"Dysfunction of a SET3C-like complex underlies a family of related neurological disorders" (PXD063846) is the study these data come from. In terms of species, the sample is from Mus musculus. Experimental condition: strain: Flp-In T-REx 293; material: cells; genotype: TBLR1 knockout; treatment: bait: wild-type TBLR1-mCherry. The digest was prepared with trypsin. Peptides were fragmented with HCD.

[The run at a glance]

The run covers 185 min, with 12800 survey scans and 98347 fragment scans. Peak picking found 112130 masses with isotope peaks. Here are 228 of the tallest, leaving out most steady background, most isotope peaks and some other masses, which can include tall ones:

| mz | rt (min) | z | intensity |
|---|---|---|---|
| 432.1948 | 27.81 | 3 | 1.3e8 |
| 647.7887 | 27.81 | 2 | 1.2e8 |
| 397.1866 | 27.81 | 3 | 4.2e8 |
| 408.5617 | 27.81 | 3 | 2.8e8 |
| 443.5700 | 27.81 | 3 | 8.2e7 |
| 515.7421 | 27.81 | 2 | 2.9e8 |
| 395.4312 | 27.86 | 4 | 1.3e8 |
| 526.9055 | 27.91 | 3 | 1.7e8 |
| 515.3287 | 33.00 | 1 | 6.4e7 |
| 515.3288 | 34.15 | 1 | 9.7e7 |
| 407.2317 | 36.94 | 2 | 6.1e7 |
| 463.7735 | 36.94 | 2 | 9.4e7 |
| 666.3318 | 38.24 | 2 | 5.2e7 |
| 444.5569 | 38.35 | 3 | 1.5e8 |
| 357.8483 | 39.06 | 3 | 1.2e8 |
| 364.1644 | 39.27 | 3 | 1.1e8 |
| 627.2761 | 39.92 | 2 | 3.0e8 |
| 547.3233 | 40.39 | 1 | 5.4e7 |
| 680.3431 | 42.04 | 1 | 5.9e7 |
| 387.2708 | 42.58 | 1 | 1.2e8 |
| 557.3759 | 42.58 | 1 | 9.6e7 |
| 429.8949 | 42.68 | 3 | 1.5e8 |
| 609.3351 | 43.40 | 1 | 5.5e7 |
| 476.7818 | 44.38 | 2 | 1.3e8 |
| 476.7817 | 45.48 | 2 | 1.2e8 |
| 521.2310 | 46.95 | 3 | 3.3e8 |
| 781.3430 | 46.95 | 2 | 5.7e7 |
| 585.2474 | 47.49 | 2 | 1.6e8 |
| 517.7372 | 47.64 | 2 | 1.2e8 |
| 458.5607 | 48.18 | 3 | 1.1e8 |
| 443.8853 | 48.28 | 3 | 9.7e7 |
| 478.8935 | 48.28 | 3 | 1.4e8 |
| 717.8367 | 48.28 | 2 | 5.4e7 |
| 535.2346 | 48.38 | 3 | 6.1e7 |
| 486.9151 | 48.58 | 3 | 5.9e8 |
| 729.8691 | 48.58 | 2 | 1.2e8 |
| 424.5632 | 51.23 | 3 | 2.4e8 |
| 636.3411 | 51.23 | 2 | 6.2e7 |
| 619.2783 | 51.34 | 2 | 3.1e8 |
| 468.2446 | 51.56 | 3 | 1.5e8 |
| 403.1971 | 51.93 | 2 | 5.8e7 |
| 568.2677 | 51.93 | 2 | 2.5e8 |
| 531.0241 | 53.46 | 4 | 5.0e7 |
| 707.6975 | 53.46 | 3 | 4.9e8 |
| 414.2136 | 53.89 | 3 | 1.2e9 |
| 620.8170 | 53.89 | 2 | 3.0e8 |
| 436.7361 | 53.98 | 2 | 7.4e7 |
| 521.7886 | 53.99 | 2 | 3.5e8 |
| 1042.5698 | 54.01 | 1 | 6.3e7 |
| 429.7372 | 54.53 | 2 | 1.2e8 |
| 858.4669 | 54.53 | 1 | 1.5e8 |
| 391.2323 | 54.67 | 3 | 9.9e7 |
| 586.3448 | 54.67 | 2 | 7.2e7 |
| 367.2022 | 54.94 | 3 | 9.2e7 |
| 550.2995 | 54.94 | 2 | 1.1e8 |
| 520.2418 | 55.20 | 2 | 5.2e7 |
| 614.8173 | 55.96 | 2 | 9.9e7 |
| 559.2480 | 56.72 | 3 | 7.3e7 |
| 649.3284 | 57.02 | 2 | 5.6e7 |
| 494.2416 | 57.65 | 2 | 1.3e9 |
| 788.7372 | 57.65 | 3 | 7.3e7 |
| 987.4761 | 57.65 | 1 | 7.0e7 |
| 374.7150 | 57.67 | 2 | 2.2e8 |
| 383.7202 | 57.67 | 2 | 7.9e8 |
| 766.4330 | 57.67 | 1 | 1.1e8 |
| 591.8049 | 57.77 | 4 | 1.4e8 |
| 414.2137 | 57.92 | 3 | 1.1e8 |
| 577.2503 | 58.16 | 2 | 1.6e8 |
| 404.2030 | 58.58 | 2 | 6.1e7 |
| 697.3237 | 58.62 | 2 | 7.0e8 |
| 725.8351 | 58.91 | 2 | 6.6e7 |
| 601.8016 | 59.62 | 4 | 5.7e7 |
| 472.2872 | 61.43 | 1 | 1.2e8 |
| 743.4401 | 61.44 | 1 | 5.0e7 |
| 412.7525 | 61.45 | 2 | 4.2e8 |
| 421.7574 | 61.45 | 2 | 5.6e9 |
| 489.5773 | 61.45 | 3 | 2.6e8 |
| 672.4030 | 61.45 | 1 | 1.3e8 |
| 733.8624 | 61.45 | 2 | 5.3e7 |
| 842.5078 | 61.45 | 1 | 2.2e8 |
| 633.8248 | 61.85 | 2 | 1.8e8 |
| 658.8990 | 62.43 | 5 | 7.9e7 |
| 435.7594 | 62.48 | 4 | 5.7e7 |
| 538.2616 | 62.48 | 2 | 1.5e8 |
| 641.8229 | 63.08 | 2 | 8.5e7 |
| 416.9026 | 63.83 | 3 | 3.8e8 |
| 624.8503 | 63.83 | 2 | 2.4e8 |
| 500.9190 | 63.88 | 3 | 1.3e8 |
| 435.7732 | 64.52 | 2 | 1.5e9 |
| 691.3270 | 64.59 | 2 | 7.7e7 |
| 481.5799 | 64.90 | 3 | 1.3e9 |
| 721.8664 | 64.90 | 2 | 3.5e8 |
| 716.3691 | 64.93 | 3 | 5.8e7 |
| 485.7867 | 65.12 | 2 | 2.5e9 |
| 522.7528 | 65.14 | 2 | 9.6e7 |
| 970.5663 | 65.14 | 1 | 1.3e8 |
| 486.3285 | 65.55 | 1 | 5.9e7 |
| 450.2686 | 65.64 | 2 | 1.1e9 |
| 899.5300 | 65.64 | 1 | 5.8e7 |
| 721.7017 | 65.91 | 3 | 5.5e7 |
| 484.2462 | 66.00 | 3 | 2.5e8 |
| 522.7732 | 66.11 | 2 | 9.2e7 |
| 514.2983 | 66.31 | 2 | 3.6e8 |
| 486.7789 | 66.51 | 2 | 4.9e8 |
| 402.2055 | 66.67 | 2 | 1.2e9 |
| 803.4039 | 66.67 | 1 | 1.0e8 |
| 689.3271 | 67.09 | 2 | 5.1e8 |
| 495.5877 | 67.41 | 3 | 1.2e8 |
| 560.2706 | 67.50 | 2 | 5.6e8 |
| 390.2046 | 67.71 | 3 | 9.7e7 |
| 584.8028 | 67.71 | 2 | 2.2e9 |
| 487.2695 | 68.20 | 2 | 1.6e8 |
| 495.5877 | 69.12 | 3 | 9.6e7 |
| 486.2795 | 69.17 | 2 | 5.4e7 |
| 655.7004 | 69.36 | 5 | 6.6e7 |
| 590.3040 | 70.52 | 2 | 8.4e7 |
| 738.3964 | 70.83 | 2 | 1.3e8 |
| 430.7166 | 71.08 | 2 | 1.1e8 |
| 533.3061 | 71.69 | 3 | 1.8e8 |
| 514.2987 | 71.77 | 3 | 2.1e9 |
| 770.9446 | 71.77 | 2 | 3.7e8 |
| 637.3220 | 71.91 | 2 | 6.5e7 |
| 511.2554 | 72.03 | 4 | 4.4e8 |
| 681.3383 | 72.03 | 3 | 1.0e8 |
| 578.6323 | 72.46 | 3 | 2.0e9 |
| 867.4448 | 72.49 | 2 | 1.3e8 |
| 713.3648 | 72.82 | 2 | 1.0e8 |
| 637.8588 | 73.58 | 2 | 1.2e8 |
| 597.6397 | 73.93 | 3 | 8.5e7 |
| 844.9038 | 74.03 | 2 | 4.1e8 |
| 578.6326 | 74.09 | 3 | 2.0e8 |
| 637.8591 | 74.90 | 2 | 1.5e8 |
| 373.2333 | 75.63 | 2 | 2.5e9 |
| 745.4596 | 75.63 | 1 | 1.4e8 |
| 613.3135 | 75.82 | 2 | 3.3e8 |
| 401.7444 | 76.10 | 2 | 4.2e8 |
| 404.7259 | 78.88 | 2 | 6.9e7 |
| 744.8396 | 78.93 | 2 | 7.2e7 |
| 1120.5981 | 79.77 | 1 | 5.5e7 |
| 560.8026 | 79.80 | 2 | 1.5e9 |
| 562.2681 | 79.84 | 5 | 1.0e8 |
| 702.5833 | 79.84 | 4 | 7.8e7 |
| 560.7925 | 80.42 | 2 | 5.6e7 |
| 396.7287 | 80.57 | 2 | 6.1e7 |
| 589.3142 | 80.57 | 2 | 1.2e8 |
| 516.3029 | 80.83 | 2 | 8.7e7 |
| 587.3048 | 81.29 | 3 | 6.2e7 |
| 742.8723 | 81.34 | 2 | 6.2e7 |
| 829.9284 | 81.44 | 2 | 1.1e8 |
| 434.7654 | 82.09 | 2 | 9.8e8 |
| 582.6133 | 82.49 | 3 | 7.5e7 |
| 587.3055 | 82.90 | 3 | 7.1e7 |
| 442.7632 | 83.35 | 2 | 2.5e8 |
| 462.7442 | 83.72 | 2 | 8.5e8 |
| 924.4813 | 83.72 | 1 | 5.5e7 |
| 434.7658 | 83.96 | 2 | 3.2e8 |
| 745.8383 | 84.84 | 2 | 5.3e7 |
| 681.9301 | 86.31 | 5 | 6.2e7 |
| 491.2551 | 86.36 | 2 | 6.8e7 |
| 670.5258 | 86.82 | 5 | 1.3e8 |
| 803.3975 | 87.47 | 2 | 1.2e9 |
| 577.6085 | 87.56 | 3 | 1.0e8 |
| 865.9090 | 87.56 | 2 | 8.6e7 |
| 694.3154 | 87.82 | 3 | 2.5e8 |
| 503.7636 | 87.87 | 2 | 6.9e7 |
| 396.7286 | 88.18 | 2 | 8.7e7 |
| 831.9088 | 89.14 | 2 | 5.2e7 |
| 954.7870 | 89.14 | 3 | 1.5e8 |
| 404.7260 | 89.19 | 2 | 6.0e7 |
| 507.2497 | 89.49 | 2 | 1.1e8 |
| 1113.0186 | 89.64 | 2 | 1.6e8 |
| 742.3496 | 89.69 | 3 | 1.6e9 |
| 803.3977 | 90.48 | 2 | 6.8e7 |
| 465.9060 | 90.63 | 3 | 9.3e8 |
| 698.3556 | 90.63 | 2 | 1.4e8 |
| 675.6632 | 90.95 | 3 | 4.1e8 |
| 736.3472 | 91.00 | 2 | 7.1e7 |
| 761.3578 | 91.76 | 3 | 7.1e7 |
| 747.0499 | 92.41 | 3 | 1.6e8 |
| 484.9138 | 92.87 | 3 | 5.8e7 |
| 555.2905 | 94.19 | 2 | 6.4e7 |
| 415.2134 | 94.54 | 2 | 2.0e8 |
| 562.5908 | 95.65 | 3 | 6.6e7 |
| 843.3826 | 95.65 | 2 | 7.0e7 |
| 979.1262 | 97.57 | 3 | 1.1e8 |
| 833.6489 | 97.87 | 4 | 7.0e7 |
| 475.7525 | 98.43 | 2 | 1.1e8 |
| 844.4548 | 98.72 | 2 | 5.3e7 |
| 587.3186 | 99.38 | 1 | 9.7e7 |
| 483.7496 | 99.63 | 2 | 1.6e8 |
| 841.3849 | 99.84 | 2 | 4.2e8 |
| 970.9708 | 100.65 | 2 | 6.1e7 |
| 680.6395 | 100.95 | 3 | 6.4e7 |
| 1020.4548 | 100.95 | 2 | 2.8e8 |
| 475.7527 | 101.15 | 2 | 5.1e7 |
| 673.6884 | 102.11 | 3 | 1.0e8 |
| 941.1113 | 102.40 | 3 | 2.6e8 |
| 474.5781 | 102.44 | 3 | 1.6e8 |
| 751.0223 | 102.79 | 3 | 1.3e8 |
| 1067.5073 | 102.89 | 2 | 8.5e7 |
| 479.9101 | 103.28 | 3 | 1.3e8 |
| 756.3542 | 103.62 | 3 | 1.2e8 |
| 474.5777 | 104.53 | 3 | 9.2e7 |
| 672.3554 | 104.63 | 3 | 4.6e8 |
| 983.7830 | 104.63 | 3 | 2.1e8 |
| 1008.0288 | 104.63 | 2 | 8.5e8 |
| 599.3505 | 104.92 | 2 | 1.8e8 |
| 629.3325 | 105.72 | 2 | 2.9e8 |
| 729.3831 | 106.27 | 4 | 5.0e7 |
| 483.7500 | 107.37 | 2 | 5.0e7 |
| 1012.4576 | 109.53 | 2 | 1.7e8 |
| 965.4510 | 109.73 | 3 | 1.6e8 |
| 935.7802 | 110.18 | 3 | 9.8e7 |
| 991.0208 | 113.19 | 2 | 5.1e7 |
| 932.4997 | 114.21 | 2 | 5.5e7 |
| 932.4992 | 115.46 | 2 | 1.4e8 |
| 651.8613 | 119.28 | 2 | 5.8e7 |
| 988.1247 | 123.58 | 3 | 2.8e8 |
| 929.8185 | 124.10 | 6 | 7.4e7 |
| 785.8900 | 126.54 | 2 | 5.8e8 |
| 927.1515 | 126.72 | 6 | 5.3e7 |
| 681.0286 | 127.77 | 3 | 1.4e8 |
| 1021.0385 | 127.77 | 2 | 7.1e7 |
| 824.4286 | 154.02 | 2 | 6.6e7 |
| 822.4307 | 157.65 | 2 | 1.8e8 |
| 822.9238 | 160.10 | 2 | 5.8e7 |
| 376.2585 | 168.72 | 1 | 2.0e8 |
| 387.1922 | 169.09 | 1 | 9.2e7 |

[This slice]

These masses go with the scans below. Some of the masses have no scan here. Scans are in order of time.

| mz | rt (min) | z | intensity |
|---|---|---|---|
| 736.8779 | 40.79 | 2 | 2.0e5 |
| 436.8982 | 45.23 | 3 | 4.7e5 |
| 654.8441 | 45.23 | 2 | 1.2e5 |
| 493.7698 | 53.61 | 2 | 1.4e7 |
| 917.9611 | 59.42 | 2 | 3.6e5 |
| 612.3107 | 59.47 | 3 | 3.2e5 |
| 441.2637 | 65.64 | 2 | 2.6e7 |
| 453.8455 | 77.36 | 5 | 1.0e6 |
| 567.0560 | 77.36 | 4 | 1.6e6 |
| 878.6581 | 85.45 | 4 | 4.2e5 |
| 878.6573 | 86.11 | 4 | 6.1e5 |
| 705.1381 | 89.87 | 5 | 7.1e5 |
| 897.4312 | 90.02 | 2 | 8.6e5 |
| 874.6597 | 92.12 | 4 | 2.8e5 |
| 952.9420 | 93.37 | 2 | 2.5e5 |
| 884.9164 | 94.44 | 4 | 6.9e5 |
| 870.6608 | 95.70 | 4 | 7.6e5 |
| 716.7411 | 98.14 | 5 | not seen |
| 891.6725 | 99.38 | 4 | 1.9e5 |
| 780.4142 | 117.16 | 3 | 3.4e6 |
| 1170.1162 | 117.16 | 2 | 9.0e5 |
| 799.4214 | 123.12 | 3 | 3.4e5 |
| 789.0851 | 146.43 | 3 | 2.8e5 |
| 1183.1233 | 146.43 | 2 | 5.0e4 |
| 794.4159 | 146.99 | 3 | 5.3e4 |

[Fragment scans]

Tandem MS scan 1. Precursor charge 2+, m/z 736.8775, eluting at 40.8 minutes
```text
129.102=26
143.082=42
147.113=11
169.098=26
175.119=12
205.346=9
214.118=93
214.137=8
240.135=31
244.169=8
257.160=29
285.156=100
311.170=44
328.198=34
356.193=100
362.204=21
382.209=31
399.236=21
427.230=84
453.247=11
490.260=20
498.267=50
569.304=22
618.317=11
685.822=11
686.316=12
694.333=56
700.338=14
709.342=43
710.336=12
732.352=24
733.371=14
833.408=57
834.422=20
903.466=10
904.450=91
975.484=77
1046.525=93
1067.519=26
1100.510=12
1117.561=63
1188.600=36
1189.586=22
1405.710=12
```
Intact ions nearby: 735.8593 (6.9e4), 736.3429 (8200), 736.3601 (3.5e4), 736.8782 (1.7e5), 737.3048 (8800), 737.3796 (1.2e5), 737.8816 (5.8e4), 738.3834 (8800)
Candidate peptides:
  AAAAAAAAATNQQGSAK (confidence 99%)
Peak identities:
```text
129.102=26 = y1-H2O
143.082=42 = b2
147.113=11 = y1
169.098=26 = ?
175.119=12 = ?
205.346=9 = ?
214.118=93 = b3
214.137=8 = ?
240.135=31 = ?
244.169=8 = ?
257.160=29 = a4
285.156=100 = b4
311.170=44 = ?
328.198=34 = a5
356.193=100 = b5
362.204=21 = y4
382.209=31 = ?
399.236=21 = a6
427.230=84 = b6
453.247=11 = ?
490.260=20 = y5
498.267=50 = b7
569.304=22 = b8
618.317=11 = y6
685.822=11 = ?
686.316=12 = ?
694.333=56 = ?
700.338=14 = ?
709.342=43 = ?
710.336=12 = ?
732.352=24 = ?
733.371=14 = ?
833.408=57 = y8
834.422=20 = ?
903.466=10 = ?
904.450=91 = y9
975.484=77 = y10
1046.525=93 = y11
1067.519=26 = ?
1100.510=12 = ?
1117.561=63 = y12
1188.600=36 = y13
1189.586=22 = ?
1405.710=12 = ?
```

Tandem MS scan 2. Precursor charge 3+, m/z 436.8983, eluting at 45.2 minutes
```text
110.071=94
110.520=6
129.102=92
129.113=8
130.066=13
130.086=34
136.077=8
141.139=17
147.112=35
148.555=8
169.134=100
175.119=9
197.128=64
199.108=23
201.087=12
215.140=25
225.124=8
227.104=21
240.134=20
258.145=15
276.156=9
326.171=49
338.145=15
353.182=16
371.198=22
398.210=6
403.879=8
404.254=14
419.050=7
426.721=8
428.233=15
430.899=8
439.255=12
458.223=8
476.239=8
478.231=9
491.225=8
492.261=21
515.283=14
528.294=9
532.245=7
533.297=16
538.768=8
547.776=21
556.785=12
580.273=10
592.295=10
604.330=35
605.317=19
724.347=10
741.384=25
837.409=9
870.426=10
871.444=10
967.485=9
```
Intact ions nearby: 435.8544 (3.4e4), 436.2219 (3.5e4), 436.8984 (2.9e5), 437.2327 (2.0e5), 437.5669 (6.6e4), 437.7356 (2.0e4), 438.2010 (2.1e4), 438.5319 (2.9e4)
Candidate peptides:
  [Delta:H(2)C(2)]-VAEIEHAEKEK (confidence 85%)
Peak identities:
```text
110.071=94 = H immonium
110.520=6 = ?
129.102=92 = y1-H2O
129.113=8 = ?
130.066=13 = y2-NH3++
130.086=34 = y1-NH3
136.077=8 = ?
141.139=17 = ?
147.112=35 = y1
148.555=8 = ?
169.134=100 = a2
175.119=9 = ?
197.128=64 = b2
199.108=23 = ?
201.087=12 = internal-AE
215.140=25 = ?
225.124=8 = ?
227.104=21 = ?
240.134=20 = ?
258.145=15 = y2-H2O
276.156=9 = y2
326.171=49 = b3
338.145=15 = internal-EHA
353.182=16 = b6++
371.198=22 = y6++
398.210=6 = ?
403.879=8 = ?
404.254=14 = y3
419.050=7 = ?
426.721=8 = ?
428.233=15 = ?
430.899=8 = p-H2O+++
439.255=12 = b4
458.223=8 = internal-AEKE
476.239=8 = ?
478.231=9 = ?
491.225=8 = ?
492.261=21 = y8++
515.283=14 = y4-H2O
528.294=9 = ?
532.245=7 = ?
533.297=16 = y4
538.768=8 = ?
547.776=21 = y9-H2O++
556.785=12 = y9++
580.273=10 = ?
592.295=10 = y10++
604.330=35 = y5
605.317=19 = ?
724.347=10 = ?
741.384=25 = y6
837.409=9 = ?
870.426=10 = y7
871.444=10 = ?
967.485=9 = ?
```

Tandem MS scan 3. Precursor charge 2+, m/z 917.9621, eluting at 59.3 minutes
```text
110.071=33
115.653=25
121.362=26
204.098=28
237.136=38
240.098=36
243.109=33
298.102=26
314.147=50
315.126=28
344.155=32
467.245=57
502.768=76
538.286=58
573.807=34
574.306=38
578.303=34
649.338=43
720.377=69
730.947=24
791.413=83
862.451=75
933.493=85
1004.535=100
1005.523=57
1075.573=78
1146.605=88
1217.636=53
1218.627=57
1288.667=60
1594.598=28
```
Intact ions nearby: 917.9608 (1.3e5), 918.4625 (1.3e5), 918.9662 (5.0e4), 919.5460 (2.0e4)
Candidate peptides:
  LAQQHAAAAAAAAAATNQQG (confidence 99%)
Peak identities:
```text
110.071=33 = H immonium
115.653=25 = ?
121.362=26 = ?
204.098=28 = y2
237.136=38 = ?
240.098=36 = ?
243.109=33 = internal-NQ
298.102=26 = ?
314.147=50 = y3-H2O
315.126=28 = y3-NH3
344.155=32 = internal-TNQ
467.245=57 = b10++
502.768=76 = b11++
538.286=58 = b12++
573.807=34 = b13++
574.306=38 = b13++ M+1
578.303=34 = b5
649.338=43 = b6
720.377=69 = b7
730.947=24 = ?
791.413=83 = b8
862.451=75 = b9
933.493=85 = b10
1004.535=100 = b11
1005.523=57 = ?
1075.573=78 = b12
1146.605=88 = b13
1217.636=53 = b14
1218.627=57 = ?
1288.667=60 = b15
1594.598=28 = ?
```

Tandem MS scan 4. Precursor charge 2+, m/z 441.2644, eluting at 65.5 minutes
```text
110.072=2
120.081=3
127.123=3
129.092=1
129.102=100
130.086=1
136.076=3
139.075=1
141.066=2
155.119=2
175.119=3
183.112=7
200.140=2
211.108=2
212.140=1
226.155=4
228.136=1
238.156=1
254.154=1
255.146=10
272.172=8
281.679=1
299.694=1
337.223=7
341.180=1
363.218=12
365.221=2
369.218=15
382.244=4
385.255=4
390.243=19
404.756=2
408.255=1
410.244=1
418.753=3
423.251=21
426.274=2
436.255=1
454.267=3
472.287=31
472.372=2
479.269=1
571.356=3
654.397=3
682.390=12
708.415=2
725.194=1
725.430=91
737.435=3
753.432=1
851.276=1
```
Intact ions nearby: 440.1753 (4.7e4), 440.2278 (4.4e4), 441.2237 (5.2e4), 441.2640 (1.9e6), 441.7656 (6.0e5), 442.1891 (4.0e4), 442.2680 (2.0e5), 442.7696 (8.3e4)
Candidate peptides:
  [Delta:H(2)C(2)]-NVTLGVPR (confidence 40%)
Peak identities:
```text
110.072=2 = ?
120.081=3 = ?
127.123=3 = ?
129.092=1 = ?
129.102=100 = ?
130.086=1 = ?
136.076=3 = ?
139.075=1 = ?
141.066=2 = b1
155.119=2 = ?
175.119=3 = y1
183.112=7 = ?
200.140=2 = ?
211.108=2 = ?
212.140=1 = a2
226.155=4 = ?
228.136=1 = ?
238.156=1 = ?
254.154=1 = ?
255.146=10 = y2-NH3
272.172=8 = y2
281.679=1 = ?
299.694=1 = ?
337.223=7 = ?
341.180=1 = b3
363.218=12 = ?
365.221=2 = ?
369.218=15 = ?
382.244=4 = ?
385.255=4 = ?
390.243=19 = ?
404.756=2 = ?
408.255=1 = ?
410.244=1 = ?
418.753=3 = ?
423.251=21 = ?
426.274=2 = a4
436.255=1 = b4-H2O
454.267=3 = b4
472.287=31 = ?
472.372=2 = ?
479.269=1 = ?
571.356=3 = ?
654.397=3 = ?
682.390=12 = ?
708.415=2 = ?
725.194=1 = ?
725.430=91 = ?
737.435=3 = ?
753.432=1 = ?
851.276=1 = ?
```

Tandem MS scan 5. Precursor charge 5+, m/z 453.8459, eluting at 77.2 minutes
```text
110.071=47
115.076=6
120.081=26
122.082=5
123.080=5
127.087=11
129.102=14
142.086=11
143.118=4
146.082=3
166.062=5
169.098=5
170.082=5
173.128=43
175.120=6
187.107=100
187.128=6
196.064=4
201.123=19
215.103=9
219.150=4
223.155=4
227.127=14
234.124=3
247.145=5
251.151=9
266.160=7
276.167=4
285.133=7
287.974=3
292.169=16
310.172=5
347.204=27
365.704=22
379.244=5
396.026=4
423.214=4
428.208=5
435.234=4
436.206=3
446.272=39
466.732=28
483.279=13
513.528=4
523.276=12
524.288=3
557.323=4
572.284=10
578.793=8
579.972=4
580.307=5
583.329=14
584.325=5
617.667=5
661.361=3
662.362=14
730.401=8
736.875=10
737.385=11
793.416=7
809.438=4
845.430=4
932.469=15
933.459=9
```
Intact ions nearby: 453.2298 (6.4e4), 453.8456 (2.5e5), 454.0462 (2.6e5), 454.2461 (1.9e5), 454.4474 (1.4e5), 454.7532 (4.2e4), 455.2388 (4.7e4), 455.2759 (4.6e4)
Candidate peptides:
  DVSLLHKPTTQISDFHVATR (confidence 99%)
Peak identities:
```text
110.071=47 = H immonium
115.076=6 = ?
120.081=26 = F immonium
122.082=5 = ?
123.080=5 = ?
127.087=11 = ?
129.102=14 = ?
142.086=11 = ?
143.118=4 = ?
146.082=3 = ?
166.062=5 = ?
169.098=5 = ?
170.082=5 = ?
173.128=43 = internal-SL-CO
175.120=6 = y1
187.107=100 = a2
187.128=6 = ?
196.064=4 = ?
201.123=19 = internal-SL
215.103=9 = b2
219.150=4 = ?
223.155=4 = internal-LH-CO
227.127=14 = ?
234.124=3 = ?
247.145=5 = ?
251.151=9 = internal-LH
266.160=7 = internal-HK
276.167=4 = y2
285.133=7 = internal-FH
287.974=3 = ?
292.169=16 = y5++
310.172=5 = ?
347.204=27 = y3
365.704=22 = y6++
379.244=5 = internal-LHK
396.026=4 = ?
423.214=4 = y7++
428.208=5 = ?
435.234=4 = ?
436.206=3 = ?
446.272=39 = y4
466.732=28 = y8++
483.279=13 = ?
513.528=4 = ?
523.276=12 = y9++
524.288=3 = ?
557.323=4 = ?
572.284=10 = ?
578.793=8 = y10-NH3++
579.972=4 = y15+++
580.307=5 = y15+++ M+1
583.329=14 = y5
584.325=5 = ?
617.667=5 = y16+++
661.361=3 = ?
662.362=14 = ?
730.401=8 = y6
736.875=10 = y13++
737.385=11 = ?
793.416=7 = ?
809.438=4 = ?
845.430=4 = y7
932.469=15 = y8
933.459=9 = ?
```

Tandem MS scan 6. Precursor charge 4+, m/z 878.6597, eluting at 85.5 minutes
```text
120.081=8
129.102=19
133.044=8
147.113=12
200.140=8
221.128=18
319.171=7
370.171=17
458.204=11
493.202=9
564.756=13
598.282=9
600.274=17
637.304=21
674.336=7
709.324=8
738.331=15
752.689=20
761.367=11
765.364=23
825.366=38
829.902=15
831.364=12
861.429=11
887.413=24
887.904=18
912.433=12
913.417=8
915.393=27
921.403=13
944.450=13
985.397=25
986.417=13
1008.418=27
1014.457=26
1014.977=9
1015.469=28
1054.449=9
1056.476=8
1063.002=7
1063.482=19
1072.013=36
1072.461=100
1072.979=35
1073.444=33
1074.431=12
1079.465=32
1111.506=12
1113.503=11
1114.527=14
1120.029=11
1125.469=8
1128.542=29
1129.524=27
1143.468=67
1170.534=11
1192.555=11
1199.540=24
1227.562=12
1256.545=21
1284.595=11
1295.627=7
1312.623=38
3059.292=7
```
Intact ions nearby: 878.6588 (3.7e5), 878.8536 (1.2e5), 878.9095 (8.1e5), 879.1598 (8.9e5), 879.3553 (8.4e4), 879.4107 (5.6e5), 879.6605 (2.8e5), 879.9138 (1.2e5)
Candidate peptides:
  TFQGHTNEVNAIKW[Dioxidation]DPTGNLLASC[Carbamidomethyl]SDDM[Oxidation]TLK (confidence 90%)
Peak identities:
```text
120.081=8 = F immonium
129.102=19 = y1-H2O
133.044=8 = C(cam) immonium
147.113=12 = y1
200.140=8 = ?
221.128=18 = a2
319.171=7 = ?
370.171=17 = internal-PTGN
458.204=11 = b8++
493.202=9 = y8++
564.756=13 = b10++
598.282=9 = ?
600.274=17 = b11++
637.304=21 = ?
674.336=7 = y6-CH4SO
709.324=8 = ?
738.331=15 = y6
752.689=20 = b20+++
761.367=11 = y7-CH4SO
765.364=23 = ?
825.366=38 = y7
829.902=15 = b14++
831.364=12 = ?
861.429=11 = ?
887.413=24 = b15++
887.904=18 = ?
912.433=12 = ?
913.417=8 = ?
915.393=27 = b8
921.403=13 = y8-CH4SO
944.450=13 = ?
985.397=25 = y8
986.417=13 = ?
1008.418=27 = ?
1014.457=26 = b9
1014.977=9 = b18++
1015.469=28 = b9 M+1
1054.449=9 = ?
1056.476=8 = ?
1063.002=7 = b19-H2O++
1063.482=19 = b19-NH3++
1072.013=36 = b19++
1072.461=100 = ?
1072.979=35 = ?
1073.444=33 = ?
1074.431=12 = ?
1079.465=32 = y10-CH4SO
1111.506=12 = ?
1113.503=11 = ?
1114.527=14 = ?
1120.029=11 = b20-NH3++
1125.469=8 = y10-H2O
1128.542=29 = b20++
1129.524=27 = ?
1143.468=67 = y10
1170.534=11 = ?
1192.555=11 = y21++
1199.540=24 = b11
1227.562=12 = ?
1256.545=21 = y11
1284.595=11 = ?
1295.627=7 = ?
1312.623=38 = b12
3059.292=7 = ?
```

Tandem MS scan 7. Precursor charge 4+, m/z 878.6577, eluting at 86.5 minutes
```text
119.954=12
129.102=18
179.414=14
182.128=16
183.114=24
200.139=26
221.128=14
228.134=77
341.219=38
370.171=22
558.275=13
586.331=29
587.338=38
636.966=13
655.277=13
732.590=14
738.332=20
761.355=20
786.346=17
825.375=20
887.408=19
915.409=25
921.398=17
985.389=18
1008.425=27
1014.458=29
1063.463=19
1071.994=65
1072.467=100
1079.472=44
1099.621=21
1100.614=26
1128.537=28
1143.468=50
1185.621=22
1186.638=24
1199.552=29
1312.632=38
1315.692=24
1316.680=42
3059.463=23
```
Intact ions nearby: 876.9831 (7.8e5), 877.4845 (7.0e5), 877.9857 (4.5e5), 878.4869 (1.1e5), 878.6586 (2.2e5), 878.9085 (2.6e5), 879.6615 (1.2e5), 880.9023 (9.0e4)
Candidate peptides:
  TFQGHTNEVNAIKW[Dioxidation]DPTGNLLASC[Carbamidomethyl]SDDM[Oxidation]TLK (confidence 40%)
Peak identities:
```text
119.954=12 = ?
129.102=18 = y1-H2O
179.414=14 = ?
182.128=16 = ?
183.114=24 = ?
200.139=26 = ?
221.128=14 = a2
228.134=77 = ?
341.219=38 = internal-NLL
370.171=22 = internal-PTGN
558.275=13 = ?
586.331=29 = ?
587.338=38 = ?
636.966=13 = ?
655.277=13 = b6-NH3
732.590=14 = ?
738.332=20 = y6
761.355=20 = ?
786.346=17 = b7
825.375=20 = y7
887.408=19 = b15++
915.409=25 = b8
921.398=17 = y8-CH4SO
985.389=18 = y8
1008.425=27 = y9-CH4SO
1014.458=29 = b9
1063.463=19 = b19-NH3++
1071.994=65 = b19++
1072.467=100 = ?
1079.472=44 = y10-CH4SO
1099.621=21 = ?
1100.614=26 = ?
1128.537=28 = b20++
1143.468=50 = y10
1185.621=22 = ?
1186.638=24 = ?
1199.552=29 = b11
1312.632=38 = b12
1315.692=24 = ?
1316.680=42 = ?
3059.463=23 = ?
```

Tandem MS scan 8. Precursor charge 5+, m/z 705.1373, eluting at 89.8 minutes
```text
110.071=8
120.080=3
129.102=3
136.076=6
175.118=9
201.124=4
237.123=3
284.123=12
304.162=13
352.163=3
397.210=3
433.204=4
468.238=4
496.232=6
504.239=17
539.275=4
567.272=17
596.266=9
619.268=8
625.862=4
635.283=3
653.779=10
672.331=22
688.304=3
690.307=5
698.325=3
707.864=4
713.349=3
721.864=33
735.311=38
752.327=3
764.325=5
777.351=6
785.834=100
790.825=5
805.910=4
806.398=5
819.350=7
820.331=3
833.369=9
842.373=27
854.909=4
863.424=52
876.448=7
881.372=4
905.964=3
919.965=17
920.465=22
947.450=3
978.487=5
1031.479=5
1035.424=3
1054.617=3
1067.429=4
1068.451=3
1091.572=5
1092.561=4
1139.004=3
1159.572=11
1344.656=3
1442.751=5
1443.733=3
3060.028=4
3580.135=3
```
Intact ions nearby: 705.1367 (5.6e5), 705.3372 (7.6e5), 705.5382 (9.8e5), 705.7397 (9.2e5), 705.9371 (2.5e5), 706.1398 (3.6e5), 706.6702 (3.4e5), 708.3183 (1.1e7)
Candidate peptides:
  MLNHAPSVQIHDVPADLLTYDRTDEADAEER (confidence 99%)
Peak identities:
```text
110.071=8 = H immonium
120.080=3 = ?
129.102=3 = ?
136.076=6 = Y immonium
175.118=9 = y1
201.124=4 = ?
237.123=3 = ?
284.123=12 = internal-PAD
304.162=13 = y2
352.163=3 = internal-HDV
397.210=3 = internal-PADL
433.204=4 = y3
468.238=4 = a4
496.232=6 = b4
504.239=17 = y4
539.275=4 = a5
567.272=17 = b5
596.266=9 = y10++
619.268=8 = y5
625.862=4 = ?
635.283=3 = ?
653.779=10 = y11++
672.331=22 = b12++
688.304=3 = ?
690.307=5 = y6
698.325=3 = ?
707.864=4 = ?
713.349=3 = b13-NH3++
721.864=33 = b13++
735.311=38 = y12++
752.327=3 = ?
764.325=5 = ?
777.351=6 = ?
785.834=100 = y13++
790.825=5 = ?
805.910=4 = b15++
806.398=5 = ?
819.350=7 = y7
820.331=3 = ?
833.369=9 = y14-H2O++
842.373=27 = y14++
854.909=4 = b16-NH3++
863.424=52 = b16++
876.448=7 = ?
881.372=4 = ?
905.964=3 = ?
919.965=17 = b17++
920.465=22 = b17++ M+1
947.450=3 = ?
978.487=5 = b9
1031.479=5 = y18-H2O++
1035.424=3 = y9
1054.617=3 = ?
1067.429=4 = ?
1068.451=3 = ?
1091.572=5 = b10
1092.561=4 = ?
1139.004=3 = y20-NH3++
1159.572=11 = ?
1344.656=3 = ?
1442.751=5 = ?
1443.733=3 = ?
3060.028=4 = ?
3580.135=3 = ?
```

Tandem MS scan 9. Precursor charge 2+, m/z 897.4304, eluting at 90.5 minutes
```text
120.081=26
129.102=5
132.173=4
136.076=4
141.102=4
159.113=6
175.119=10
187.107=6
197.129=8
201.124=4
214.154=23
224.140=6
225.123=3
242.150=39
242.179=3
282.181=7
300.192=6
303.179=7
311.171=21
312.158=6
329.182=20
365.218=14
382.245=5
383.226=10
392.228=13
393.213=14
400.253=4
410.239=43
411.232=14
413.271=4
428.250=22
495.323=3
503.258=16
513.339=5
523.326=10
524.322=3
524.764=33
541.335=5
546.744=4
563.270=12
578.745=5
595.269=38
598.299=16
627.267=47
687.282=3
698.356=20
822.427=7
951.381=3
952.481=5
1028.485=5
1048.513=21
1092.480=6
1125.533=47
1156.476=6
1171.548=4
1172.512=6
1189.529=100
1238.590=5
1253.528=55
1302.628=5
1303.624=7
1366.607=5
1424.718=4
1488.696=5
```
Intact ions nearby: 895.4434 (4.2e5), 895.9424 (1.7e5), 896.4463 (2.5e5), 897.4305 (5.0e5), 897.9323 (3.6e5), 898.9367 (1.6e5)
Candidate peptides:
  QLSVIPPM[Oxidation]M[Oxidation]FDAEQR (confidence 99%)
Peak identities:
```text
120.081=26 = F immonium
129.102=5 = ?
132.173=4 = ?
136.076=4 = ?
141.102=4 = ?
159.113=6 = internal-SV-CO
175.119=10 = y1
187.107=6 = internal-SV
197.129=8 = ?
201.124=4 = internal-LS
214.154=23 = a2
224.140=6 = b2-H2O
225.123=3 = b2-NH3
242.150=39 = b2
242.179=3 = ?
282.181=7 = internal-LSV-H2O
300.192=6 = internal-LSV
303.179=7 = y2
311.171=21 = b3-H2O
312.158=6 = b3-NH3
329.182=20 = b3
365.218=14 = ?
382.245=5 = ?
383.226=10 = ?
392.228=13 = ?
393.213=14 = ?
400.253=4 = a4
410.239=43 = b4-H2O
411.232=14 = ?
413.271=4 = ?
428.250=22 = b4
495.323=3 = ?
503.258=16 = y4
513.339=5 = a5
523.326=10 = b5-H2O
524.322=3 = ?
524.764=33 = ?
541.335=5 = b5
546.744=4 = y9-CH4SO++
563.270=12 = ?
578.745=5 = y9++
595.269=38 = y10-CH4SO++
598.299=16 = ?
627.267=47 = y10++
687.282=3 = ?
698.356=20 = ?
822.427=7 = ?
951.381=3 = ?
952.481=5 = ?
1028.485=5 = ?
1048.513=21 = ?
1092.480=6 = y9-CH4SO
1125.533=47 = ?
1156.476=6 = y9
1171.548=4 = ?
1172.512=6 = ?
1189.529=100 = y10-CH4SO
1238.590=5 = ?
1253.528=55 = y10
1302.628=5 = ?
1303.624=7 = ?
1366.607=5 = y11
1424.718=4 = ?
1488.696=5 = ?
```

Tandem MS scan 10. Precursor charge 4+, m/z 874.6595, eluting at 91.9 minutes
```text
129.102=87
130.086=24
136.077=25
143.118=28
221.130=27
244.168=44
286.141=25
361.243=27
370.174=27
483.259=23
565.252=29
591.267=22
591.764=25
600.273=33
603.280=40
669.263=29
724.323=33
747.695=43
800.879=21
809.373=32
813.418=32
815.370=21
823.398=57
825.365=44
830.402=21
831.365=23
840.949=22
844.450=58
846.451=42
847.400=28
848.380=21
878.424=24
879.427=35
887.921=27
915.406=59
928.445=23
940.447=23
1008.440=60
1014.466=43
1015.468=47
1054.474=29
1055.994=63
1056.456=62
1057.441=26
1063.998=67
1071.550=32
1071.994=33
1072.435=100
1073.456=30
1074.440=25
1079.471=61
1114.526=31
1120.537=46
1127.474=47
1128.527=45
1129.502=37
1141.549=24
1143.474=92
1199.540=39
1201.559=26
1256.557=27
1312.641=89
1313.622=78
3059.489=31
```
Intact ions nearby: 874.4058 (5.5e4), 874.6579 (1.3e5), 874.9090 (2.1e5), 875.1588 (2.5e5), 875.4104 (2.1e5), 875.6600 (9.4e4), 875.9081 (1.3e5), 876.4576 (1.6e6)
Candidate peptides:
  TFQGHTNEVNAIKW[Oxidation]DPTGNLLASC[Carbamidomethyl]SDDM[Oxidation]TLK (confidence 35%)
Peak identities:
```text
129.102=87 = y1-H2O
130.086=24 = y1-NH3
136.077=25 = ?
143.118=28 = ?
221.130=27 = a2
244.168=44 = ?
286.141=25 = ?
361.243=27 = y3
370.174=27 = internal-PTGN
483.259=23 = internal-PTGNL
565.252=29 = ?
591.267=22 = b11-H2O++
591.764=25 = b11-NH3++
600.273=33 = b11++
603.280=40 = ?
669.263=29 = ?
724.323=33 = ?
747.695=43 = ?
800.879=21 = ?
809.373=32 = ?
813.418=32 = ?
815.370=21 = ?
823.398=57 = ?
825.365=44 = y7
830.402=21 = ?
831.365=23 = ?
840.949=22 = ?
844.450=58 = ?
846.451=42 = ?
847.400=28 = ?
848.380=21 = ?
878.424=24 = ?
879.427=35 = b15++
887.921=27 = ?
915.406=59 = b8
928.445=23 = ?
940.447=23 = ?
1008.440=60 = ?
1014.466=43 = b9
1015.468=47 = b9 M+1
1054.474=29 = ?
1055.994=63 = ?
1056.456=62 = ?
1057.441=26 = ?
1063.998=67 = b19++
1071.550=32 = ?
1071.994=33 = ?
1072.435=100 = y9
1073.456=30 = ?
1074.440=25 = ?
1079.471=61 = b29+++
1114.526=31 = ?
1120.537=46 = b20++
1127.474=47 = ?
1128.527=45 = b10
1129.502=37 = ?
1141.549=24 = ?
1143.474=92 = y10
1199.540=39 = b11
1201.559=26 = ?
1256.557=27 = y11
1312.641=89 = b12
1313.622=78 = ?
3059.489=31 = ?
```

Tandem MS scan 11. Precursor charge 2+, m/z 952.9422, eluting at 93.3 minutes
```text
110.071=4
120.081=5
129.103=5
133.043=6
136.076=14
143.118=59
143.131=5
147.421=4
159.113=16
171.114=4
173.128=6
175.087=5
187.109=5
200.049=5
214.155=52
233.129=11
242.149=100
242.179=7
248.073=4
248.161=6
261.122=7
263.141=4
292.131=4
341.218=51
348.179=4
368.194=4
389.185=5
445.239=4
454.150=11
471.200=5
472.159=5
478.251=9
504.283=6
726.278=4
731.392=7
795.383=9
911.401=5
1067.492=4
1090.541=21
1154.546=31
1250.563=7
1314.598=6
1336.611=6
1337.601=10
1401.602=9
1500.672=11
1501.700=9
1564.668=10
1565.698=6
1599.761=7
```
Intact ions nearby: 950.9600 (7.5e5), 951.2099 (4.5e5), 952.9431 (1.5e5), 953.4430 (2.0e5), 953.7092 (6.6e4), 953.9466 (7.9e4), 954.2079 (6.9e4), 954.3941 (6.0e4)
Candidate peptides:
  [Carbamidomethyl]-IAVYSC[Carbamidomethyl]PFDGM[Oxidation]ITETK (confidence 85%)
Peak identities:
```text
110.071=4 = ?
120.081=5 = F immonium
129.103=5 = y1-H2O
133.043=6 = C(cam) immonium
136.076=14 = Y immonium
143.118=59 = a1
143.131=5 = ?
147.421=4 = ?
159.113=16 = ?
171.114=4 = b1
173.128=6 = ?
175.087=5 = ?
187.109=5 = ?
200.049=5 = ?
214.155=52 = a2
233.129=11 = ?
242.149=100 = b2
242.179=7 = ?
248.073=4 = ?
248.161=6 = y2
261.122=7 = ?
263.141=4 = internal-VY
292.131=4 = ?
341.218=51 = b3
348.179=4 = ?
368.194=4 = ?
389.185=5 = ?
445.239=4 = ?
454.150=11 = ?
471.200=5 = ?
472.159=5 = ?
478.251=9 = y4
504.283=6 = b4
726.278=4 = ?
731.392=7 = y7-CH4SO
795.383=9 = y7
911.401=5 = ?
1067.492=4 = ?
1090.541=21 = y10-CH4SO
1154.546=31 = y10
1250.563=7 = ?
1314.598=6 = ?
1336.611=6 = ?
1337.601=10 = y12-CH4SO
1401.602=9 = y12
1500.672=11 = y13-CH4SO
1501.700=9 = ?
1564.668=10 = y13
1565.698=6 = ?
1599.761=7 = ?
```

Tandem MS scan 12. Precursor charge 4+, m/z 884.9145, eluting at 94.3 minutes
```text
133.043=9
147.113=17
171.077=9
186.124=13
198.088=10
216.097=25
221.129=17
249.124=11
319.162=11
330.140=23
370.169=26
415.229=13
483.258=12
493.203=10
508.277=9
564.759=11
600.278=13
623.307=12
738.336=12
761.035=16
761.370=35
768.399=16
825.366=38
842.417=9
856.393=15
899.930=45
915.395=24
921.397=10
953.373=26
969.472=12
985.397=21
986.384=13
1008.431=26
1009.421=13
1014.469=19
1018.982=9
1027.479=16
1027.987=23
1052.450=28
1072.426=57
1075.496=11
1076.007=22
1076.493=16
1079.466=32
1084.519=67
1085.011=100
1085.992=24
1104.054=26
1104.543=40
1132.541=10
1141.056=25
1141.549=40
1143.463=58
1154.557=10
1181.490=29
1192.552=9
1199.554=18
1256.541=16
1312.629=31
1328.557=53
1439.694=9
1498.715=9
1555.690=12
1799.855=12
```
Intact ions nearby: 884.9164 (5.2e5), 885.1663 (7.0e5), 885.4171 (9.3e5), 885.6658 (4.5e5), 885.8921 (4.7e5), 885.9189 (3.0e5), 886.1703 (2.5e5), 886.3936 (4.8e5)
Against scan 6, the neutral mass is about 25.02 Da heavier. Shared peaks include scan 6's b12, y1, y6, y7, y8, y8++, y10 and y11. Shifted by that mass, divided by the ion's charge: that scan's b14++ to 842.417, b15++ to 899.930, b18++ to 1027.479, b19++ to 1084.519, b20++ to 1141.056.
Candidate peptides:
  TFQGHTNEVNAIK[Carbamidomethyl]WDPTGNLLASC[Carbamidomethyl]SDDM[Oxidation]TLK (confidence 70%)
Peak identities:
```text
133.043=9 = C(cam) immonium
147.113=17 = y1
171.077=9 = ?
186.124=13 = ?
198.088=10 = internal-TN-H2O
216.097=25 = internal-TN
221.129=17 = a2
249.124=11 = b2
319.162=11 = ?
330.140=23 = ?
370.169=26 = internal-PTGN
415.229=13 = ?
483.258=12 = internal-PTGNL
493.203=10 = y8++
508.277=9 = y4
564.759=11 = b10++
600.278=13 = b11++
623.307=12 = y5
738.336=12 = y6
761.035=16 = b20+++
761.370=35 = y7-CH4SO
768.399=16 = ?
825.366=38 = y7
842.417=9 = b14++
856.393=15 = ?
899.930=45 = b15++
915.395=24 = b8
921.397=10 = y8-CH4SO
953.373=26 = ?
969.472=12 = ?
985.397=21 = y8
986.384=13 = ?
1008.431=26 = y9-CH4SO
1009.421=13 = ?
1014.469=19 = b9
1018.982=9 = b18-NH3++
1027.479=16 = b18++
1027.987=23 = b18++ M+1
1052.450=28 = ?
1072.426=57 = y9
1075.496=11 = b19-H2O++
1076.007=22 = b19-NH3++
1076.493=16 = ?
1079.466=32 = y10-CH4SO
1084.519=67 = b19++
1085.011=100 = b19++ M+1
1085.992=24 = ?
1104.054=26 = ?
1104.543=40 = ?
1132.541=10 = b20-NH3++
1141.056=25 = b20++
1141.549=40 = b20++ M+1
1143.463=58 = y10
1154.557=10 = ?
1181.490=29 = ?
1192.552=9 = y11-CH4SO
1199.554=18 = b11
1256.541=16 = y11
1312.629=31 = b12
1328.557=53 = ?
1439.694=9 = ?
1498.715=9 = ?
1555.690=12 = ?
1799.855=12 = ?
```

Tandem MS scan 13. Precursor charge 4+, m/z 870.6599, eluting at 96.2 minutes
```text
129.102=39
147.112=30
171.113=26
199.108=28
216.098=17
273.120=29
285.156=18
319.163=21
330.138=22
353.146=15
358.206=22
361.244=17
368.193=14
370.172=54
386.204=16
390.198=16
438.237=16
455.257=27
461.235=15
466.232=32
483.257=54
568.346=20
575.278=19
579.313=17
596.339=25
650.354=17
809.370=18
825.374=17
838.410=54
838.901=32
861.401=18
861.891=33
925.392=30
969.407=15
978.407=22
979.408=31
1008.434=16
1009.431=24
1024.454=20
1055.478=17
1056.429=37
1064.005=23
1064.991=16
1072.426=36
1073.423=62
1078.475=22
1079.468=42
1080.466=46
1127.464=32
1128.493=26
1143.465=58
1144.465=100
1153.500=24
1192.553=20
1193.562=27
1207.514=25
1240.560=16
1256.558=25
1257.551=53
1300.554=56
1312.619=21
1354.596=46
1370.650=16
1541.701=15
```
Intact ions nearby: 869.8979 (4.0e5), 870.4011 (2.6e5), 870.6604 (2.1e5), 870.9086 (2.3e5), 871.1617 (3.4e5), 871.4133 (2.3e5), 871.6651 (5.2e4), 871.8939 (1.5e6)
Relative to scan 6, the neutral mass is about 32.00 Da lighter. Recurring here: that scan's b12, y1, y7, y10 and y11.
Candidate peptides:
  TFQGHTNEVNAIKWDPTGNLLASC[Carbamidomethyl]SDDM[Oxidation]TLK (confidence 65%)
  TFQGHTNEVNAIKW[Oxidation]DPTGNLLASC[Carbamidomethyl]SDDMTLK (confidence 20%)
Peak identities for the leading candidate:
```text
129.102=39 = y1-H2O
147.112=30 = y1
171.113=26 = ?
199.108=28 = ?
216.098=17 = ?
273.120=29 = ?
285.156=18 = ?
319.163=21 = ?
330.138=22 = ?
353.146=15 = ?
358.206=22 = ?
361.244=17 = y3
368.193=14 = ?
370.172=54 = ?
386.204=16 = ?
390.198=16 = ?
438.237=16 = ?
455.257=27 = ?
461.235=15 = ?
466.232=32 = ?
483.257=54 = ?
568.346=20 = ?
575.278=19 = ?
579.313=17 = ?
596.339=25 = ?
650.354=17 = ?
809.370=18 = ?
825.374=17 = y7
838.410=54 = ?
838.901=32 = ?
861.401=18 = y16-NH3++
861.891=33 = ?
925.392=30 = ?
969.407=15 = ?
978.407=22 = ?
979.408=31 = ?
1008.434=16 = y9-CH4SO
1009.431=24 = ?
1024.454=20 = ?
1055.478=17 = ?
1056.429=37 = ?
1064.005=23 = ?
1064.991=16 = ?
1072.426=36 = y9
1073.423=62 = ?
1078.475=22 = ?
1079.468=42 = y10-CH4SO
1080.466=46 = y10-CH4SO M+1
1127.464=32 = ?
1128.493=26 = b10
1143.465=58 = y10
1144.465=100 = ?
1153.500=24 = ?
1192.553=20 = y11-CH4SO
1193.562=27 = y11-CH4SO M+1
1207.514=25 = ?
1240.560=16 = ?
1256.558=25 = y11
1257.551=53 = ?
1300.554=56 = ?
1312.619=21 = b12
1354.596=46 = ?
1370.650=16 = ?
1541.701=15 = ?
```

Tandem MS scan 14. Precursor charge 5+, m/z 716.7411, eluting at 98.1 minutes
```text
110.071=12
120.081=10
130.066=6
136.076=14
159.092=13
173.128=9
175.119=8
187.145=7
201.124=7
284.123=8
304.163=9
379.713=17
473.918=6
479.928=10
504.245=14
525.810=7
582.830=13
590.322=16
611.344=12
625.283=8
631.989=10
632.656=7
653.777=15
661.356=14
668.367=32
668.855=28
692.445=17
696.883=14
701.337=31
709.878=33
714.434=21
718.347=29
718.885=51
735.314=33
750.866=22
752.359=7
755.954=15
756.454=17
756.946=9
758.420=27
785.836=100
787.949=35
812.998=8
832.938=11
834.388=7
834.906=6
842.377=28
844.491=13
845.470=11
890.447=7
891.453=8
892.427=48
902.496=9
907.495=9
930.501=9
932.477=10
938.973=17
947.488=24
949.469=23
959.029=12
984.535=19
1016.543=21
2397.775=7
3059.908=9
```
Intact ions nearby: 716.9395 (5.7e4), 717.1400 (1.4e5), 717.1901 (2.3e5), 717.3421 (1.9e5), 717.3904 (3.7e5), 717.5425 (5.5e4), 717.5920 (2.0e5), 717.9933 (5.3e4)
Candidate peptides:
  [Acetyl]-M[Oxidation]LNHAPSVQIHDVPADLLTYDRTDEADAEER (confidence 30%)
Peak identities:
```text
110.071=12 = H immonium
120.081=10 = ?
130.066=6 = ?
136.076=14 = Y immonium
159.092=13 = ?
173.128=9 = ?
175.119=8 = y1
187.145=7 = ?
201.124=7 = ?
284.123=8 = internal-PAD
304.163=9 = y2
379.713=17 = ?
473.918=6 = ?
479.928=10 = ?
504.245=14 = y4
525.810=7 = ?
582.830=13 = ?
590.322=16 = ?
611.344=12 = internal-PADLLT
625.283=8 = b5
631.989=10 = ?
632.656=7 = ?
653.777=15 = y11++
661.356=14 = ?
668.367=32 = ?
668.855=28 = ?
692.445=17 = ?
696.883=14 = ?
701.337=31 = b12++
709.878=33 = ?
714.434=21 = ?
718.347=29 = ?
718.885=51 = ?
735.314=33 = y12++
750.866=22 = b13++
752.359=7 = ?
755.954=15 = ?
756.454=17 = ?
756.946=9 = ?
758.420=27 = ?
785.836=100 = y13++
787.949=35 = ?
812.998=8 = ?
832.938=11 = ?
834.388=7 = ?
834.906=6 = b15++
842.377=28 = y14++
844.491=13 = ?
845.470=11 = ?
890.447=7 = ?
891.453=8 = ?
892.427=48 = b16++
902.496=9 = ?
907.495=9 = ?
930.501=9 = ?
932.477=10 = ?
938.973=17 = ?
947.488=24 = ?
949.469=23 = ?
959.029=12 = ?
984.535=19 = ?
1016.543=21 = ?
2397.775=7 = ?
3059.908=9 = ?
```

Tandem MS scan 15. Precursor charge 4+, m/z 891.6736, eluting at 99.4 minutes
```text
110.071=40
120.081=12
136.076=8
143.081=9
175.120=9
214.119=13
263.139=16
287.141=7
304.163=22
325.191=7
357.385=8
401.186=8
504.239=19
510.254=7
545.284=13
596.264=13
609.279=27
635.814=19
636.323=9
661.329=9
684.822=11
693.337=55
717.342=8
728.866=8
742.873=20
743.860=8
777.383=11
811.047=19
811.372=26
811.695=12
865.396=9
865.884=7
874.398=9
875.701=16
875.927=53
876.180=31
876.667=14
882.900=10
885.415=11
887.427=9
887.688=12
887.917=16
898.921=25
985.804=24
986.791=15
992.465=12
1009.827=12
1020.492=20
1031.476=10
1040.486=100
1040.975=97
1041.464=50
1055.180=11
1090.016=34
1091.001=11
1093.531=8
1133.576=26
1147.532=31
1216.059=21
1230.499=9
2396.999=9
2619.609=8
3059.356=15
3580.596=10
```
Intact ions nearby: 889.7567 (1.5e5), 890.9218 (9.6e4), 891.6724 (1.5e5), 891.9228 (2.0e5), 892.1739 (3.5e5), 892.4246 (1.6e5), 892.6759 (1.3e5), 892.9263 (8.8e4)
Candidate peptides:
  [Acetyl]-MLNHAPSVQIHDVPADLLTYDRTDEADAEER (confidence 25%)
Peak identities:
```text
110.071=40 = H immonium
120.081=12 = ?
136.076=8 = Y immonium
143.081=9 = ?
175.120=9 = y1
214.119=13 = ?
263.139=16 = ?
287.141=7 = b2
304.163=22 = y2
325.191=7 = ?
357.385=8 = ?
401.186=8 = b3
504.239=19 = y4
510.254=7 = ?
545.284=13 = ?
596.264=13 = y10++
609.279=27 = b5
635.814=19 = b11++
636.323=9 = ?
661.329=9 = ?
684.822=11 = b12-NH3++
693.337=55 = b12++
717.342=8 = ?
728.866=8 = ?
742.873=20 = b13++
743.860=8 = ?
777.383=11 = ?
811.047=19 = y21+++
811.372=26 = ?
811.695=12 = ?
865.396=9 = ?
865.884=7 = ?
874.398=9 = ?
875.701=16 = ?
875.927=53 = b16-NH3++
876.180=31 = ?
876.667=14 = ?
882.900=10 = ?
885.415=11 = ?
887.427=9 = p-NH3++++
887.688=12 = ?
887.917=16 = ?
898.921=25 = y15++
985.804=24 = y26+++
986.791=15 = ?
992.465=12 = ?
1009.827=12 = ?
1020.492=20 = b9
1031.476=10 = y18-H2O++
1040.486=100 = y18++
1040.975=97 = ?
1041.464=50 = ?
1055.180=11 = y28+++
1090.016=34 = y19++
1091.001=11 = ?
1093.531=8 = ?
1133.576=26 = b10
1147.532=31 = y20++
1216.059=21 = y21++
1230.499=9 = ?
2396.999=9 = ?
2619.609=8 = ?
3059.356=15 = ?
3580.596=10 = ?
```

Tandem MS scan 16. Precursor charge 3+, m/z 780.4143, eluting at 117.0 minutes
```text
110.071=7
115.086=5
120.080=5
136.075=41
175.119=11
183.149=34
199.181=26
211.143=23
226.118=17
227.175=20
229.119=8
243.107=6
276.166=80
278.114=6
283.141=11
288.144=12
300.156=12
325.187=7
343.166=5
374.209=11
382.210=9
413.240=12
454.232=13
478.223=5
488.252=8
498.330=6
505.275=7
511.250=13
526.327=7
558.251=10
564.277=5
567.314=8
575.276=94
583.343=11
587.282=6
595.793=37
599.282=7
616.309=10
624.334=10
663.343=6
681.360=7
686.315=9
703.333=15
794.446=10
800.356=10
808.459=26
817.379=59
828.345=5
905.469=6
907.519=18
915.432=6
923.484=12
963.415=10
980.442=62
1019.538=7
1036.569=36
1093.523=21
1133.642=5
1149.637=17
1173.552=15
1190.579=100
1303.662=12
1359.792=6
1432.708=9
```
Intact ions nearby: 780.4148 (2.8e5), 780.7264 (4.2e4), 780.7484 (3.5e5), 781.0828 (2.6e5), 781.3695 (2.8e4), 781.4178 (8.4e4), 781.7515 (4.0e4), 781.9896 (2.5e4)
Candidate peptides:
  ILEGLGPQVELPLYNQPSDTR (confidence 99%)
Peak identities:
```text
110.071=7 = ?
115.086=5 = ?
120.080=5 = ?
136.075=41 = Y immonium
175.119=11 = y1
183.149=34 = internal-LP-CO
199.181=26 = a2
211.143=23 = internal-LP
226.118=17 = internal-PQ
227.175=20 = b2
229.119=8 = internal-VE
243.107=6 = internal-NQ
276.166=80 = y2
278.114=6 = internal-YN
283.141=11 = internal-GPQ
288.144=12 = y5++
300.156=12 = internal-LEG
325.187=7 = internal-PQV
343.166=5 = y6-H2O++
374.209=11 = internal-PLY
382.210=9 = internal-GPQV
413.240=12 = b4
454.232=13 = internal-PQVE
478.223=5 = y4
488.252=8 = internal-PLYN
498.330=6 = a5
505.275=7 = ?
511.250=13 = ?
526.327=7 = b5
558.251=10 = y5-NH3
564.277=5 = ?
567.314=8 = internal-PQVEL
575.276=94 = y5
583.343=11 = b6
587.282=6 = y10-NH3++
595.793=37 = y10++
599.282=7 = ?
616.309=10 = internal-PLYNQ
624.334=10 = ?
663.343=6 = ?
681.360=7 = ?
686.315=9 = y6-NH3
703.333=15 = y6
794.446=10 = ?
800.356=10 = y7-NH3
808.459=26 = b8
817.379=59 = y7
828.345=5 = ?
905.469=6 = ?
907.519=18 = b9
915.432=6 = ?
923.484=12 = ?
963.415=10 = y8-NH3
980.442=62 = y8
1019.538=7 = b10-NH3
1036.569=36 = b10
1093.523=21 = y9
1133.642=5 = ?
1149.637=17 = b11
1173.552=15 = y10-NH3
1190.579=100 = y10
1303.662=12 = y11
1359.792=6 = b13
1432.708=9 = y12
```

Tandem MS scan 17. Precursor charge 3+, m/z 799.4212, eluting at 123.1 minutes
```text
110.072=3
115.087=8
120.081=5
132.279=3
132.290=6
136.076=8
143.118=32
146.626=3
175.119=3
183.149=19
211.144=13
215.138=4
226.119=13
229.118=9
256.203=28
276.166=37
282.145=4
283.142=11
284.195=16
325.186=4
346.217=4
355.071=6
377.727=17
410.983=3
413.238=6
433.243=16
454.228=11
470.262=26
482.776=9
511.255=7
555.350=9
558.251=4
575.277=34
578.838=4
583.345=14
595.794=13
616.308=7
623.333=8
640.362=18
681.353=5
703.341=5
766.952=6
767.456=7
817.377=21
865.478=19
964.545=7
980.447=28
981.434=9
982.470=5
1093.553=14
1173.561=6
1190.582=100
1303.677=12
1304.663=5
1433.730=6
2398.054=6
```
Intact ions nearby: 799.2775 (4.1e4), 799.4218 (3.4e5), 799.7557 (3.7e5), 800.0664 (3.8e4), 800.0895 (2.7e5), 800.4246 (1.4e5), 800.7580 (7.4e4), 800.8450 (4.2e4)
Against scan 16, this peptide measures about 57.02 Da heavier. Shared peaks include scan 16's y2, y5, y6, y7, y8, y10, y10++ and y11. Moved by the same mass: that scan's b2 to 284.195, b4 to 470.262, b5 to 583.345, b6 to 640.362, b8 to 865.478.
Candidate peptides:
  [Carbamidomethyl]-ILEGLGPQVELPLYNQPSDTR (confidence 70%)
Peak identities:
```text
110.072=3 = ?
115.087=8 = ?
120.081=5 = ?
132.279=3 = ?
132.290=6 = ?
136.076=8 = Y immonium
143.118=32 = a1
146.626=3 = ?
175.119=3 = y1
183.149=19 = internal-LP-CO
211.144=13 = internal-LP
215.138=4 = ?
226.119=13 = internal-PQ
229.118=9 = internal-VE
256.203=28 = a2
276.166=37 = y2
282.145=4 = ?
283.142=11 = internal-GPQ
284.195=16 = b2
325.186=4 = internal-PQV
346.217=4 = ?
355.071=6 = ?
377.727=17 = ?
410.983=3 = ?
413.238=6 = b3
433.243=16 = ?
454.228=11 = internal-PQVE
470.262=26 = b4
482.776=9 = ?
511.255=7 = ?
555.350=9 = a5
558.251=4 = y5-NH3
575.277=34 = y5
578.838=4 = ?
583.345=14 = b5
595.794=13 = y10++
616.308=7 = internal-PLYNQ
623.333=8 = ?
640.362=18 = b6
681.353=5 = ?
703.341=5 = y6
766.952=6 = ?
767.456=7 = ?
817.377=21 = y7
865.478=19 = b8
964.545=7 = b9
980.447=28 = y8
981.434=9 = ?
982.470=5 = ?
1093.553=14 = ?
1173.561=6 = y10-NH3
1190.582=100 = y10
1303.677=12 = y11
1304.663=5 = ?
1433.730=6 = ?
2398.054=6 = ?
```

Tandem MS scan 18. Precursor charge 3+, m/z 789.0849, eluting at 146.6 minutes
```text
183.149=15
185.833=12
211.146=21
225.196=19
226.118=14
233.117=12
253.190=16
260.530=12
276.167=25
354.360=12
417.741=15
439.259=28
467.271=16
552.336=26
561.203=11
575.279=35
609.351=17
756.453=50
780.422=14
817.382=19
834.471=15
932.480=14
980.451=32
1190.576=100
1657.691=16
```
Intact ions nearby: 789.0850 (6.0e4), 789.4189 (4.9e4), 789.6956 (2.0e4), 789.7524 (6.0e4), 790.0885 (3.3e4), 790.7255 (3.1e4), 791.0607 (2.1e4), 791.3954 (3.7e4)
Compared with scan 16, the neutral mass is about 26.01 Da heavier. Shared peaks include that scan's y2, y5, y7, y8 and y10. Moved by the same mass: that scan's b2 to 253.190, b4 to 439.259, b5 to 552.336, b6 to 609.351, b8 to 834.471.
Candidate peptides:
  [Delta:H(2)C(2)]-ILEGLGPQVELPLYNQPSDTR (confidence 85%)
Peak identities:
```text
183.149=15 = internal-LP-CO
185.833=12 = ?
211.146=21 = internal-LP
225.196=19 = a2
226.118=14 = internal-PQ
233.117=12 = ?
253.190=16 = b2
260.530=12 = ?
276.167=25 = y2
354.360=12 = ?
417.741=15 = ?
439.259=28 = b4
467.271=16 = ?
552.336=26 = b5
561.203=11 = ?
575.279=35 = y5
609.351=17 = b6
756.453=50 = ?
780.422=14 = ?
817.382=19 = y7
834.471=15 = b8
932.480=14 = ?
980.451=32 = y8
1190.576=100 = y10
1657.691=16 = ?
```

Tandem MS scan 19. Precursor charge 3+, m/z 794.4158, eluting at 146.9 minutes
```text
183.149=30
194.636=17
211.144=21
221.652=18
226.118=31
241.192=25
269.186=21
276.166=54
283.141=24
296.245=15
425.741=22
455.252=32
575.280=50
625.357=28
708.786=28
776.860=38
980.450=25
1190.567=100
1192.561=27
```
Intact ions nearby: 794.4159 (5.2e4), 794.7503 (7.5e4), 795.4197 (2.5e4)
Candidate peptides:
  [Acetyl]-ILEGLGPQVELPLYNQPSDTR (confidence 40%)
Peak identities:
```text
183.149=30 = internal-LP-CO
194.636=17 = ?
211.144=21 = internal-LP
221.652=18 = ?
226.118=31 = internal-PQ
241.192=25 = a2
269.186=21 = b2
276.166=54 = y2
283.141=24 = internal-GPQ
296.245=15 = ?
425.741=22 = ?
455.252=32 = b4
575.280=50 = y5
625.357=28 = b6
708.786=28 = ?
776.860=38 = ?
980.450=25 = y8
1190.567=100 = y10
1192.561=27 = ?
```

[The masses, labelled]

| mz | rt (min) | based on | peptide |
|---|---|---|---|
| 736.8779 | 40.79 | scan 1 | AAAAAAAAATNQQGSAK |
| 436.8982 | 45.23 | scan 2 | [Delta:H(2)C(2)]-VAEIEHAEKEK |
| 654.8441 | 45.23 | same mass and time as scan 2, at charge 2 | [Delta:H(2)C(2)]-VAEIEHAEKEK |
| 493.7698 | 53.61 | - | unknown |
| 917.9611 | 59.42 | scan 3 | LAQQHAAAAAAAAAATNQQG |
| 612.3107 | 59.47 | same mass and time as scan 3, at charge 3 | LAQQHAAAAAAAAAATNQQG |
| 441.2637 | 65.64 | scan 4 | [Delta:H(2)C(2)]-NVTLGVPR (only a guess) |
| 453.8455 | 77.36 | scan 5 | DVSLLHKPTTQISDFHVATR |
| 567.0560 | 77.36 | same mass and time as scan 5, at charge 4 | DVSLLHKPTTQISDFHVATR |
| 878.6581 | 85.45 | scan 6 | TFQGHTNEVNAIKW[Dioxidation]DPTGNLLASC[Carbamidomethyl]SDDM[Oxidation]TLK |
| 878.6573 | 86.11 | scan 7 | TFQGHTNEVNAIKW[Dioxidation]DPTGNLLASC[Carbamidomethyl]SDDM[Oxidation]TLK (only a guess) |
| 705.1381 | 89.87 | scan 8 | MLNHAPSVQIHDVPADLLTYDRTDEADAEER |
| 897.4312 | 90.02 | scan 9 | QLSVIPPM[Oxidation]M[Oxidation]FDAEQR |
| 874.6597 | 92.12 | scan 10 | TFQGHTNEVNAIKW[Oxidation]DPTGNLLASC[Carbamidomethyl]SDDM[Oxidation]TLK (only a guess) |
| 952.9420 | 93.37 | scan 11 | [Carbamidomethyl]-IAVYSC[Carbamidomethyl]PFDGM[Oxidation]ITETK |
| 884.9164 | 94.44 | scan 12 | TFQGHTNEVNAIK[Carbamidomethyl]WDPTGNLLASC[Carbamidomethyl]SDDM[Oxidation]TLK (uncertain) |
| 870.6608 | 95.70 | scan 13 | TFQGHTNEVNAIKWDPTGNLLASC[Carbamidomethyl]SDDM[Oxidation]TLK (site uncertain) |
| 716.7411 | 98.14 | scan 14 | [Acetyl]-M[Oxidation]LNHAPSVQIHDVPADLLTYDRTDEADAEER (only a guess) |
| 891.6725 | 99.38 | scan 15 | [Acetyl]-MLNHAPSVQIHDVPADLLTYDRTDEADAEER (only a guess) |
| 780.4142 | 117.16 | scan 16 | ILEGLGPQVELPLYNQPSDTR |
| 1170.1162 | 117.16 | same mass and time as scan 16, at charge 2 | ILEGLGPQVELPLYNQPSDTR |
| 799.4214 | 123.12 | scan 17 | [Carbamidomethyl]-ILEGLGPQVELPLYNQPSDTR (uncertain) |
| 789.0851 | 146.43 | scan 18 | [Delta:H(2)C(2)]-ILEGLGPQVELPLYNQPSDTR |
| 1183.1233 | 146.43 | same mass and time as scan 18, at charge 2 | [Delta:H(2)C(2)]-ILEGLGPQVELPLYNQPSDTR |
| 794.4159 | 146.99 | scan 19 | [Acetyl]-ILEGLGPQVELPLYNQPSDTR (only a guess) |